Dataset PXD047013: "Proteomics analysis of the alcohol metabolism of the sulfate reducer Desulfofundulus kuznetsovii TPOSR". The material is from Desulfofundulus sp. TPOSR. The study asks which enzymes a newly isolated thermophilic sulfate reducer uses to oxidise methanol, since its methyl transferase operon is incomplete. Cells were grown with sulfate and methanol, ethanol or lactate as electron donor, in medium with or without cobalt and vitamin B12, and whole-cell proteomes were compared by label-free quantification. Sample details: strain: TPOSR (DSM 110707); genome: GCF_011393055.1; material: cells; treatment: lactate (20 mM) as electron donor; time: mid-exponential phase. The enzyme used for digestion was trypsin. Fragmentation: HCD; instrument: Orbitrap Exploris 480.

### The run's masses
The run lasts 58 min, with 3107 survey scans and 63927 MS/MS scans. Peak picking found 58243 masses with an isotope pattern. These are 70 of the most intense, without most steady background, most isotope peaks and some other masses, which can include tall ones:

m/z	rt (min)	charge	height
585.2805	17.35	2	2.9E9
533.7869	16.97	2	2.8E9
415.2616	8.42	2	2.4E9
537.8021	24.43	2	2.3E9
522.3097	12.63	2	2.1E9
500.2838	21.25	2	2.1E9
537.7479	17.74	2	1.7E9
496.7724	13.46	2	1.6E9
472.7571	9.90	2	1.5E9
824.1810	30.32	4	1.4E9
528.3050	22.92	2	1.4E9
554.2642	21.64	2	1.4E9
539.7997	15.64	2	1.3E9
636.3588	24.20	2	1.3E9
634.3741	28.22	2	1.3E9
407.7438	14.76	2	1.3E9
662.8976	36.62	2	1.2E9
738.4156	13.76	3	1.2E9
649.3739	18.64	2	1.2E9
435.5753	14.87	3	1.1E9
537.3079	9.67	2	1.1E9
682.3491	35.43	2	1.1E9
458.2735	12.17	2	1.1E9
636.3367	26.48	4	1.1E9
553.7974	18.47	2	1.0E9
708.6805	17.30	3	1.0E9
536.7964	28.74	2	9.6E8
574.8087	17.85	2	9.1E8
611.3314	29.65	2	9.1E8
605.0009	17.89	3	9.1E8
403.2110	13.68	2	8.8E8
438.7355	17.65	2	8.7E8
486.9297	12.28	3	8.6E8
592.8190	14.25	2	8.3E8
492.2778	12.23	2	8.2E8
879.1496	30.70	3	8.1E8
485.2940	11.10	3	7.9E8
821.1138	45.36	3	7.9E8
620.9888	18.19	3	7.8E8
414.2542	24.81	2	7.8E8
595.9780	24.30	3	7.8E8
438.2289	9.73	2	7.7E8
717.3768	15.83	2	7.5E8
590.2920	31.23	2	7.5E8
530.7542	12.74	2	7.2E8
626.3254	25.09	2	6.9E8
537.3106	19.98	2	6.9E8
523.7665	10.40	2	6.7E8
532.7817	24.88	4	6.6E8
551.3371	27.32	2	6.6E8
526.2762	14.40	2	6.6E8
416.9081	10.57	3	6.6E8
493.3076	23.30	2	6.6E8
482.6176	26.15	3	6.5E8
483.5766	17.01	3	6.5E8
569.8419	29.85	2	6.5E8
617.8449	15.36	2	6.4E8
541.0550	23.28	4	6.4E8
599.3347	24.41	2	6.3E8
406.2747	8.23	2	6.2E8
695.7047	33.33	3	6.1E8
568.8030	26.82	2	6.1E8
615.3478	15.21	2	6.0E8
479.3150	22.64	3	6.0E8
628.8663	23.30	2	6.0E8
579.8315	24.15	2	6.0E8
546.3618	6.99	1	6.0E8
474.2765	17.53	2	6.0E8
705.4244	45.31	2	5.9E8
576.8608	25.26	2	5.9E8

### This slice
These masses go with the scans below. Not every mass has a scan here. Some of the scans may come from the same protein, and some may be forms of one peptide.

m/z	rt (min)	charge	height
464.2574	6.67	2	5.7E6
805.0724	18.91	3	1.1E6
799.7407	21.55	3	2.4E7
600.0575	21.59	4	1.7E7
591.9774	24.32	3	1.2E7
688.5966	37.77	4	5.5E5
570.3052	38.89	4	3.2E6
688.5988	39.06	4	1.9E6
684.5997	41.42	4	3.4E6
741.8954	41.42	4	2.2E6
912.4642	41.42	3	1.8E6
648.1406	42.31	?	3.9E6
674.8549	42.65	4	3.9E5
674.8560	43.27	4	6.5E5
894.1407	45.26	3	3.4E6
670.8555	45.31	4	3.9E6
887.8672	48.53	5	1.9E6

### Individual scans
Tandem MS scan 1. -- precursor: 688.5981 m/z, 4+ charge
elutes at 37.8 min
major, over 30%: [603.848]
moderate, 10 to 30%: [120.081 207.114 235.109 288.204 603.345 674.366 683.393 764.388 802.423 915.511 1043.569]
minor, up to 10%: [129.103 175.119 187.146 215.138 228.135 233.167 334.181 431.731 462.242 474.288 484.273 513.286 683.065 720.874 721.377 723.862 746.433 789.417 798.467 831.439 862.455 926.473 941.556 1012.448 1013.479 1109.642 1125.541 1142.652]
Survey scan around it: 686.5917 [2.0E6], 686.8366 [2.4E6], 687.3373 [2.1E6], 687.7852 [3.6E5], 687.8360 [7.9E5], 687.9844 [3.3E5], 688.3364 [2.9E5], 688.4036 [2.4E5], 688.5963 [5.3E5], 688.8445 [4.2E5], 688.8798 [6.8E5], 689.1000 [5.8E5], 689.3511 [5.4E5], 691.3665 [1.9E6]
Peptide call: FLM[+15.9949]DRGFELVSGGTDNHLMLVDLR - 90%
Peaks accounted for: [(120.081, "F immonium"), (175.119, "y1"), (233.167, "a2"), (288.204, "y2"), (720.874, "y13++"), (721.377, "y13++ iso1"), (746.433, "y6"), (764.388, "y14++"), (926.473, "y17-NH3++"), (1012.448, "b8"), (1125.541, "b9")]
Probable co-eluting peptide: SFVQLQAEWIR, 2+, precursor 688.87. Ions: b2 235.109, y3 474.288, y5 674.366, y6 802.423, y7 915.511, y8 1043.569

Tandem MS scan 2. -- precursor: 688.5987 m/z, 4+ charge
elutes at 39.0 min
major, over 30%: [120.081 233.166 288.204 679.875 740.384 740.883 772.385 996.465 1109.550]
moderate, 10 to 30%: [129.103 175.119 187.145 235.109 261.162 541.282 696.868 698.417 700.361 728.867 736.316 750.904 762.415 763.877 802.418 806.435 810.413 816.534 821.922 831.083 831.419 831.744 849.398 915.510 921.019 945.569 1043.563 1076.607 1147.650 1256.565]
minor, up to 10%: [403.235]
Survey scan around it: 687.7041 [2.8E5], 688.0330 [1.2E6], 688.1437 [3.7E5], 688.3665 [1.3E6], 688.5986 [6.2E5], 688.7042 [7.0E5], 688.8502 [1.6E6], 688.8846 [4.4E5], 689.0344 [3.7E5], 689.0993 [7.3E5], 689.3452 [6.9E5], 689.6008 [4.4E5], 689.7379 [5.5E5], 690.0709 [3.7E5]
Peptide call: FLMDRGFELVSGGTDNHLM[+15.9949]LVDLR - 90%
Peaks accounted for: [(120.081, "F immonium"), (175.119, "y1"), (233.166, "a2"), (261.162, "b2"), (288.204, "y2"), (403.235, "y3"), (696.868, "y13-CH4SO++"), (700.361, "y12++"), (728.867, "y13++"), (740.384, "y14-CH4SO++"), (740.883, "y14-CH4SO++ iso1"), (762.415, "y6"), (763.877, "y14-NH3++"), (772.385, "y14++"), (821.922, "y15++"), (831.083, "y22+++"), (831.419, "y22+++ iso1"), (849.398, "b7-H2O"), (996.465, "b8"), (1109.550, "b9")]

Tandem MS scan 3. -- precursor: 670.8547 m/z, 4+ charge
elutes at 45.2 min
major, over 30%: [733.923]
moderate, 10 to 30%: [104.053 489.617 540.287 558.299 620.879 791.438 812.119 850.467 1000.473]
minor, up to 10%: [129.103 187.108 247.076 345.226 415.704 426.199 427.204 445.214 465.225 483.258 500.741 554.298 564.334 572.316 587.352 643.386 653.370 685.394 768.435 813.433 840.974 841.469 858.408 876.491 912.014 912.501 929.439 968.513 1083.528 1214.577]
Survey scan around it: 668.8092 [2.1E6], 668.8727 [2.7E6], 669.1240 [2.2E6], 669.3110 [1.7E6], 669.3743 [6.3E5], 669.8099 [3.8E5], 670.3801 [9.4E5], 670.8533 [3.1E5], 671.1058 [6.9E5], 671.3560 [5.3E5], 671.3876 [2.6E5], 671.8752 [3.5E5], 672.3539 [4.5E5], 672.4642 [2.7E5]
Peptide call: MDMNRPLAAVDPEIARAIELELGR - 99%
Peaks accounted for: [(104.053, "M immonium"), (247.076, "b2"), (345.226, "y3"), (465.225, "b8++"), (489.617, "y13+++"), (500.741, "b9++"), (564.334, "y10++"), (587.352, "y5"), (620.879, "y11++"), (685.394, "y12++"), (733.923, "y13++"), (768.435, "y21+++"), (791.438, "y14++"), (812.119, "y22+++"), (840.974, "y15++"), (841.469, "y15++ iso1"), (850.467, "y23+++"), (858.408, "b7"), (876.491, "y16++"), (912.014, "y17++"), (929.439, "b8"), (1000.473, "b9"), (1214.577, "b11")]

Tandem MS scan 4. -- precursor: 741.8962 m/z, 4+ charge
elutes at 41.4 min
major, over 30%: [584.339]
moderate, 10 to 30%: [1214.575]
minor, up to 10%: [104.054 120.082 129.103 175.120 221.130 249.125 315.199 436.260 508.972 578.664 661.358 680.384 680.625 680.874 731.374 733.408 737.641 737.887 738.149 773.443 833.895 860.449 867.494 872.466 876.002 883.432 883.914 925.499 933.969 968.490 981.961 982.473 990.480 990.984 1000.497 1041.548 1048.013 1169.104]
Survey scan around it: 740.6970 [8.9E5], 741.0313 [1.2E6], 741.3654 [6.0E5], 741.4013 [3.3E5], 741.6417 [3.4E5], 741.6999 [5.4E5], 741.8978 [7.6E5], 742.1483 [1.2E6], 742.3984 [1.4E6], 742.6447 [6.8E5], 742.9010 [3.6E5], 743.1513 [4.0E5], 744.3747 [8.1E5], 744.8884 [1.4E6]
Compared with scan 3, this peptide measures about 284.17 Da heavier. Shared peaks include that scan's b11. Shifted by that mass, divided by the ion's charge: that scan's y13++ to 876.002 (y15++ here), y13+++ to 584.339 (y15+++ here).
Peptide call: MDMNRPLAAVDPEIARAIELELGRQR - 60%
Peaks accounted for: [(104.054, "M immonium"), (175.120, "y1"), (315.199, "y5++"), (436.260, "y7++"), (508.972, "y13+++"), (584.339, "y15+++"), (680.384, "y24++++"), (737.641, "precursor-NH3++++"), (737.887, "precursor-NH3++++ iso1"), (867.494, "y15-NH3++"), (876.002, "y15++"), (982.473, "b9-H2O"), (1214.575, "b11")]

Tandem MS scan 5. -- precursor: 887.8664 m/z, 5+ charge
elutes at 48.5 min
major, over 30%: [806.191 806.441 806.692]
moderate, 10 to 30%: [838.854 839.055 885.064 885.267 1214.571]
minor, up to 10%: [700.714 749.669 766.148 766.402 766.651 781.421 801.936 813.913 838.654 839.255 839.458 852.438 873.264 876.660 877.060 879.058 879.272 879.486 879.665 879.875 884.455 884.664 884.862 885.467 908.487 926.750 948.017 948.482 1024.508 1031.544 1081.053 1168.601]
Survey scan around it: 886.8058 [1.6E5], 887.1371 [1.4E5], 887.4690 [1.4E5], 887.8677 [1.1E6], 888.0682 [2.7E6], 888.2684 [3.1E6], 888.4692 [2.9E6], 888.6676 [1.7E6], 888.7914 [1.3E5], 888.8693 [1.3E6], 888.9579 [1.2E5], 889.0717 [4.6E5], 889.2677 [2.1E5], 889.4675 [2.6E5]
Peptide call: MDMNRPLAAVDPEIARAIELELGRQRDTLELIASENAASR - 60%
Peaks accounted for: [(700.714, "y19+++"), (781.421, "y21+++"), (838.654, "y38^5"), (838.854, "y38^5 iso1"), (839.055, "y38^5 iso2"), (839.255, "y38^5 iso3"), (884.455, "precursor-NH3^5"), (1031.544, "y10"), (1168.601, "b21++"), (1214.571, "b11")]

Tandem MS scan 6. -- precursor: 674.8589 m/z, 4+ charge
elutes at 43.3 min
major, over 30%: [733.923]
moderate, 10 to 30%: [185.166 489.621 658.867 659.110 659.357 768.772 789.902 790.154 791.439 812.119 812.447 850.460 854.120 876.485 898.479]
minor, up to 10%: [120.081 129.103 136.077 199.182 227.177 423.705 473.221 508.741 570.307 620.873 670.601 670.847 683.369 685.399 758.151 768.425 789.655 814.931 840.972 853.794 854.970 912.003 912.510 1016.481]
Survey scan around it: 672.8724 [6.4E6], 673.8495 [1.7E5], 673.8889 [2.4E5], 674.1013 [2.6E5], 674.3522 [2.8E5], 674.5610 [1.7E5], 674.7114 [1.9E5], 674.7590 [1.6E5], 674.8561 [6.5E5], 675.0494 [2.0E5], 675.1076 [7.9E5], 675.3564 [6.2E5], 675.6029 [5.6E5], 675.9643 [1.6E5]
Relative to scan 3, this peptide measures about 16.02 Da heavier. The peaks in common include scan 3's y13+++, y14++, y15++, y16++, y17++, y21+++, y22+++ and y23+++. Moved by the same mass, divided by the ion's charge: that scan's b8++ to 473.221, b9 to 1016.481, b9++ to 508.741.
Peptide call: M[+15.9949]DMNRPLAAVDPEIARAIELELGR - 55% or MDM[+15.9949]NRPLAAVDPEIARAIELELGR - 35%
Localization is not certain.
Peaks accounted for, assuming the first: [(473.221, "b8++"), (489.621, "y13+++"), (508.741, "b9++"), (620.873, "y11++"), (670.601, "precursor-NH3++++"), (670.847, "precursor-NH3++++ iso1"), (685.399, "y12++"), (733.923, "y13++"), (768.425, "y21+++"), (791.439, "y14++"), (812.119, "y22+++"), (812.447, "y7-NH3"), (840.972, "y15++"), (850.460, "y23+++"), (876.485, "y16++"), (912.003, "y17++"), (912.510, "y17++ iso1"), (1016.481, "b9")]

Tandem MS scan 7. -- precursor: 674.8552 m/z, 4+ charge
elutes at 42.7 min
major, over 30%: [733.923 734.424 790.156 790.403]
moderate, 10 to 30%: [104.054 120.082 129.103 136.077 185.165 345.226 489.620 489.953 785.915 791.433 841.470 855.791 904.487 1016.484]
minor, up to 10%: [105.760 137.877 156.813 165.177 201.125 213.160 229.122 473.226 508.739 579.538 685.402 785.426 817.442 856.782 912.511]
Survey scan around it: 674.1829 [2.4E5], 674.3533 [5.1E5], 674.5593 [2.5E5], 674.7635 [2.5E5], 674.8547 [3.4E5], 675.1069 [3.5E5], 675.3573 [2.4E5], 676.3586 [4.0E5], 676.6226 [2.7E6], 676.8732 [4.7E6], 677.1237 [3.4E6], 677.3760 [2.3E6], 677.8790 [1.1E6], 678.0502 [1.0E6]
Peptide call: M[+15.9949]DMNRPLAAVDPEIARAIELELGR - 50% or MDM[+15.9949]NRPLAAVDPEIARAIELELGR - 40%
Localization is not certain.
Peaks accounted for, assuming the first: [(104.054, "M immonium"), (229.122, "y4-NH3++"), (345.226, "y3"), (473.226, "b8++"), (489.620, "y13+++"), (489.953, "y13+++ iso1"), (508.739, "b9++"), (685.402, "y12++"), (733.923, "y13++"), (734.424, "y13++ iso1"), (791.433, "y14++"), (1016.484, "b9")]

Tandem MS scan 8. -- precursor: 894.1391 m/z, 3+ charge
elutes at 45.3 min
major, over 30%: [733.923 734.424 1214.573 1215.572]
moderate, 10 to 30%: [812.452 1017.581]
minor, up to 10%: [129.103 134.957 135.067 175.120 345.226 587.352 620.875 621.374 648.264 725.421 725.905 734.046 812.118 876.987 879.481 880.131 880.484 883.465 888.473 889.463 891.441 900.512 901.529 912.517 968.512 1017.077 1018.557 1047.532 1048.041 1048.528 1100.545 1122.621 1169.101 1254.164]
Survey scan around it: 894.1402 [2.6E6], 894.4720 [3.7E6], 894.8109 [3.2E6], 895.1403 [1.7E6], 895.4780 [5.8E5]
Same neutral mass as scan 3, at another charge and at about the same time. Shared peaks include scan 3's b11, y3, y5, y11++, y13++ and y22+++.
Peptide call: MDMNRPLAAVDPEIARAIELELGR - 90%
Peaks accounted for: [(175.120, "y1"), (345.226, "y3"), (587.352, "y5"), (620.875, "y11++"), (621.374, "y11++ iso1"), (648.264, "b5"), (733.923, "y13++"), (734.424, "y13++ iso1"), (812.118, "y22+++"), (812.452, "y7-NH3"), (900.512, "y8"), (1017.077, "y19++"), (1047.532, "b19++"), (1048.041, "b19++ iso1"), (1214.573, "b11"), (1215.572, "b11 iso1")]

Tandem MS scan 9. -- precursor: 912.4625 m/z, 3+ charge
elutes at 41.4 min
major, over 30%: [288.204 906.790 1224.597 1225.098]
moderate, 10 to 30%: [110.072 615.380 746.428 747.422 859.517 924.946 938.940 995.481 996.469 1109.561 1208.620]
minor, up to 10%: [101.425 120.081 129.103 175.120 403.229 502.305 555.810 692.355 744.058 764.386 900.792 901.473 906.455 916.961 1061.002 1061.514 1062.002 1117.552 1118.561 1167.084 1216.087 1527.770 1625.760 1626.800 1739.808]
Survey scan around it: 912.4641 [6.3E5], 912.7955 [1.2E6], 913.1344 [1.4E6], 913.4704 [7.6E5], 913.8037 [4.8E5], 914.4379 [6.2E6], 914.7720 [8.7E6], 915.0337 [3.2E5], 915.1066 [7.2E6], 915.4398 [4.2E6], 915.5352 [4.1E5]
Against scan 1, this peptide measures about 16.00 Da lighter. The peaks in common include scan 1's y1, y2, y6 and y14++. Shifted by that mass: scan 1's b8 to 996.469, b9 to 1109.561.
Peptide call: FLMDRGFELVSGGTDNHLMLVDLR - 99%
Peaks accounted for: [(110.072, "H immonium"), (120.081, "F immonium"), (175.120, "y1"), (288.204, "y2"), (403.229, "y3"), (502.305, "y4"), (555.810, "y9++"), (615.380, "y5"), (692.355, "y12++"), (746.428, "y6"), (764.386, "y14++"), (859.517, "y7"), (906.455, "precursor-H2O+++"), (906.790, "precursor-NH3+++"), (938.940, "b17++"), (995.481, "b18++"), (996.469, "b8"), (1061.002, "b19++"), (1109.561, "b9"), (1117.552, "b20++"), (1167.084, "b21++"), (1208.620, "b10"), (1216.087, "b22-NH3++"), (1224.597, "b22++"), (1225.098, "b22++ iso1"), (1527.770, "y14"), (1625.760, "b15"), (1626.800, "y15"), (1739.808, "b16")]

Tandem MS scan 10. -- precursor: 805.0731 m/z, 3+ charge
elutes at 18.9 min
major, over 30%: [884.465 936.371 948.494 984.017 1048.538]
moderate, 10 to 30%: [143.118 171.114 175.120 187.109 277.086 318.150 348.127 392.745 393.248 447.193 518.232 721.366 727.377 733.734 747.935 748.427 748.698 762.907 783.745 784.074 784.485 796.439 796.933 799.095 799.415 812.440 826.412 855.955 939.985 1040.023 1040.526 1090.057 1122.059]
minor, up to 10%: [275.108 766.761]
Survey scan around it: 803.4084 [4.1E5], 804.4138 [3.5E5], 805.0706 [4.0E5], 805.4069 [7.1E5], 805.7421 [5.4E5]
Peptide call: AVM[+15.9949]EAQGSVLTNKYAEGYPGRR - 90%
Peaks accounted for: [(143.118, "a2"), (171.114, "b2"), (175.120, "y1"), (187.109, "internal-SV"), (277.086, "internal-M[+15.9949]E"), (318.150, "b3"), (348.127, "internal-M[+15.9949]EA"), (447.193, "b4"), (518.232, "b5"), (762.907, "y13++"), (783.745, "precursor-CH4SO+++"), (784.074, "precursor-CH4SO+++ iso1"), (812.440, "y14++"), (855.955, "y15++"), (884.465, "y16++"), (939.985, "y17-NH3++"), (948.494, "y17++"), (984.017, "y18++"), (1040.023, "y19-NH3++"), (1040.526, "y19-NH3++ iso1"), (1048.538, "y19++"), (1090.057, "y20-CH4SO++"), (1122.059, "y20++")]

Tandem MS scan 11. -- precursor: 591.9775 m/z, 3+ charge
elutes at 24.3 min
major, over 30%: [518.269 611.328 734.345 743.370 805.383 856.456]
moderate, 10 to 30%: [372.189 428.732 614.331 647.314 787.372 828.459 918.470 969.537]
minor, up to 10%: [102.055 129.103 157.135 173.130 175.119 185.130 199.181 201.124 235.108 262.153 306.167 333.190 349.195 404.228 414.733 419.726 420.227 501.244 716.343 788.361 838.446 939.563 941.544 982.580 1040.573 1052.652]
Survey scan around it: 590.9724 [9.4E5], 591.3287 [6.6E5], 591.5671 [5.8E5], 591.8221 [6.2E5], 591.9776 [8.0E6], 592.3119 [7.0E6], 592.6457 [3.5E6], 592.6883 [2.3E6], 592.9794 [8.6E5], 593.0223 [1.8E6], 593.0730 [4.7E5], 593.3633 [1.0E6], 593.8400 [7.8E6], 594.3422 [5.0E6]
Peptide call: QRDTLELIASENAASR - 99%
Peaks accounted for: [(102.055, "E immonium"), (157.135, "internal-IA-CO"), (175.119, "y1"), (185.130, "internal-IA"), (262.153, "y2"), (333.190, "y3"), (372.189, "b6++"), (404.228, "y4"), (419.726, "b7-H2O++"), (428.732, "b7++"), (501.244, "b4"), (518.269, "y5"), (614.331, "b5"), (647.314, "y6"), (734.345, "y7"), (743.370, "b6"), (787.372, "y8-H2O"), (788.361, "y8-NH3"), (805.383, "y8"), (828.459, "a7"), (838.446, "b7-H2O"), (856.456, "b7"), (918.470, "y9"), (941.544, "a8"), (969.537, "b8"), (1040.573, "b9")]

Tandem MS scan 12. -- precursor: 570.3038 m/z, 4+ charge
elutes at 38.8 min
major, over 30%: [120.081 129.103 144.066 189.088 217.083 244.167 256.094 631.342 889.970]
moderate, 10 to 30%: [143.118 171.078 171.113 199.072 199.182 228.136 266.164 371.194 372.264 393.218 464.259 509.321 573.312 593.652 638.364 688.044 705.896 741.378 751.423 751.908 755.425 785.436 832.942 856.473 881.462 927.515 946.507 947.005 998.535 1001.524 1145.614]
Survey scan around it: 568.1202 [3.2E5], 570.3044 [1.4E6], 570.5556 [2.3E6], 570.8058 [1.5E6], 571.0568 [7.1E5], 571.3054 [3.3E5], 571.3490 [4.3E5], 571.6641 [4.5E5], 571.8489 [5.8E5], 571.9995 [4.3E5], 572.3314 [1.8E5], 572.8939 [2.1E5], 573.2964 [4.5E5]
Peptide call: DTGLINYEKVFAAAFEHKPK - 99%
Peaks accounted for: [(120.081, "F immonium"), (129.103, "y1-H2O"), (143.118, "internal-GL-CO"), (171.113, "internal-GL"), (189.088, "a2"), (199.072, "b2-H2O"), (217.083, "b2"), (228.136, "internal-IN"), (244.167, "y2"), (256.094, "b3-H2O"), (266.164, "internal-HK"), (372.264, "y3"), (393.218, "y6++"), (464.259, "y8++"), (509.321, "y4"), (573.312, "y10++"), (593.652, "y15+++"), (631.342, "y16+++"), (638.364, "y5"), (688.044, "y18+++"), (751.423, "y13++"), (785.436, "y6"), (832.942, "y14++"), (856.473, "y7"), (881.462, "y15-NH3++"), (889.970, "y15++"), (927.515, "y8"), (946.507, "y16++"), (947.005, "y16++ iso1"), (998.535, "y9"), (1145.614, "y10")]

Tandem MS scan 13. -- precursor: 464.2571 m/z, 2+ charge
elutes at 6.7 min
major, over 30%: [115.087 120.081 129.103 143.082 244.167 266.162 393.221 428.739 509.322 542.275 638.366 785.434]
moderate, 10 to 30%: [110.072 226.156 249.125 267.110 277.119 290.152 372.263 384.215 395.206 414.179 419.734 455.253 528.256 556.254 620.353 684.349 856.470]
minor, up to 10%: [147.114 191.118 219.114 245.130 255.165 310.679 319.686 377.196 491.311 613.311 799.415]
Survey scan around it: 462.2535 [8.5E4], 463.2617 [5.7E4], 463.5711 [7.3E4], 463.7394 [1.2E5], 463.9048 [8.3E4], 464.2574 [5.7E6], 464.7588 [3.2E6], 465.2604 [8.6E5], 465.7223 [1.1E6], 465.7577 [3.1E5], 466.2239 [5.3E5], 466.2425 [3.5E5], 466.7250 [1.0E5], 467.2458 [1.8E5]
Compared with scan 12, this peptide measures about 1350.69 Da lighter. Shared peaks include that scan's y2, y3, y4, y5, y6, y6++ and y7.
Peptide call: AAFEHKPK - 99%
Peaks accounted for: [(110.072, "H immonium"), (115.087, "a2"), (120.081, "F immonium"), (129.103, "y1-H2O"), (143.082, "b2"), (147.114, "y1"), (191.118, "internal-AF-CO"), (219.114, "internal-AF"), (226.156, "y2-H2O"), (244.167, "y2"), (249.125, "internal-FE-CO"), (255.165, "y4++"), (266.162, "internal-HK"), (267.110, "internal-EH"), (277.119, "internal-FE"), (290.152, "b3"), (310.679, "y5-H2O++"), (319.686, "y5++"), (372.263, "y3"), (377.196, "internal-EHK-H2O"), (384.215, "y6-H2O++"), (393.221, "y6++"), (395.206, "internal-EHK"), (414.179, "internal-FEH"), (419.734, "y7-H2O++"), (428.739, "y7++"), (455.253, "precursor-H2O++"), (491.311, "y4-H2O"), (509.322, "y4"), (528.256, "a5"), (542.275, "internal-FEHK"), (556.254, "b5"), (620.353, "y5-H2O"), (638.366, "y5"), (684.349, "b6"), (785.434, "y6"), (856.470, "y7")]

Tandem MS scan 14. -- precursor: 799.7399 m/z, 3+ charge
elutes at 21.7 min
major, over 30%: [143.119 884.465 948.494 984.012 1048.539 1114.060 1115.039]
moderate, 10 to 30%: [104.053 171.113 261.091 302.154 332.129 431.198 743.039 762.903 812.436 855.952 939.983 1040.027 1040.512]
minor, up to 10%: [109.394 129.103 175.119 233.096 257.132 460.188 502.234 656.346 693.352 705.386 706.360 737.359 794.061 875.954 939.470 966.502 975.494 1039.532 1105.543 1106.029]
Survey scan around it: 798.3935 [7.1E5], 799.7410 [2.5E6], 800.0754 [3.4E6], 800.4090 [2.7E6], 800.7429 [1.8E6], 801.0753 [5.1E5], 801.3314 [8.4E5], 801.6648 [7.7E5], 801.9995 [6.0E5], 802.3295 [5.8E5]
Relative to scan 10, the neutral mass is about 16.00 Da lighter. Recurring here: that scan's y1, y13++, y14++, y15++, y16++, y17++, y18++ and y19++. Moved by the same mass, divided by the ion's charge: scan 10's b3 to 302.154, b4 to 431.198, b5 to 502.234, y20++ to 1114.060.
Peptide call: AVMEAQGSVLTNKYAEGYPGRR - 99%
Peaks accounted for: [(104.053, "M immonium"), (143.119, "a2"), (171.113, "b2"), (175.119, "y1"), (233.096, "internal-ME-CO"), (261.091, "internal-ME"), (302.154, "b3"), (332.129, "internal-MEA"), (431.198, "b4"), (460.188, "internal-MEAQ"), (502.234, "b5"), (656.346, "b13-H2O++"), (705.386, "y6"), (706.360, "y12++"), (743.039, "y20+++"), (762.903, "y13++"), (794.061, "precursor-NH3+++"), (812.436, "y14++"), (855.952, "y15++"), (875.954, "y16-NH3++"), (884.465, "y16++"), (939.983, "y17-NH3++"), (948.494, "y17++"), (975.494, "y18-NH3++"), (984.012, "y18++"), (1039.532, "y19-H2O++"), (1040.027, "y19-NH3++"), (1048.539, "y19++"), (1105.543, "y20-NH3++"), (1114.060, "y20++")]

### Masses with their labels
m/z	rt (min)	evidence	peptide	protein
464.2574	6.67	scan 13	AAFEHKPK	glyA
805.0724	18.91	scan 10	AVM[+15.9949]EAQGSVLTNKYAEGYPGRR	glyA
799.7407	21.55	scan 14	AVMEAQGSVLTNKYAEGYPGRR	glyA
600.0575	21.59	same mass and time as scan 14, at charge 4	AVMEAQGSVLTNKYAEGYPGRR	glyA
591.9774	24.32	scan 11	QRDTLELIASENAASR	glyA
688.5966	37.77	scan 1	FLM[+15.9949]DRGFELVSGGTDNHLMLVDLR	glyA
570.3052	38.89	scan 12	DTGLINYEKVFAAAFEHKPK	glyA
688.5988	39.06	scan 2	FLMDRGFELVSGGTDNHLM[+15.9949]LVDLR	glyA
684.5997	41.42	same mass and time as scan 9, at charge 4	FLMDRGFELVSGGTDNHLMLVDLR	glyA
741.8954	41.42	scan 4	MDMNRPLAAVDPEIARAIELELGRQR (uncertain)	glyA, if the peptide is right
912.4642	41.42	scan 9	FLMDRGFELVSGGTDNHLMLVDLR	glyA
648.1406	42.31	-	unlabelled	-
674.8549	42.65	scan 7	M[+15.9949]DMNRPLAAVDPEIARAIELELGR (site uncertain)	glyA
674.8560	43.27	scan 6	M[+15.9949]DMNRPLAAVDPEIARAIELELGR (site uncertain)	glyA
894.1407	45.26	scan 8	MDMNRPLAAVDPEIARAIELELGR	glyA
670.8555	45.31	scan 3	MDMNRPLAAVDPEIARAIELELGR	glyA
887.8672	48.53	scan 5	MDMNRPLAAVDPEIARAIELELGRQRDTLELIASENAASR (uncertain)	glyA, if the peptide is right

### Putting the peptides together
- Scans 1, 2, 3, 6, 7, 8, 9, 10, 11, 12, 13 and 14: 6 peptides of Serine hydroxymethyltransferase (glyA, A0A1M6HMU9, Desulfofundulus thermosubterraneus). These scans cover residues 1-62, 149-168 and 298-321 of its 413 residues. Scans 4 and 5 may belong here too.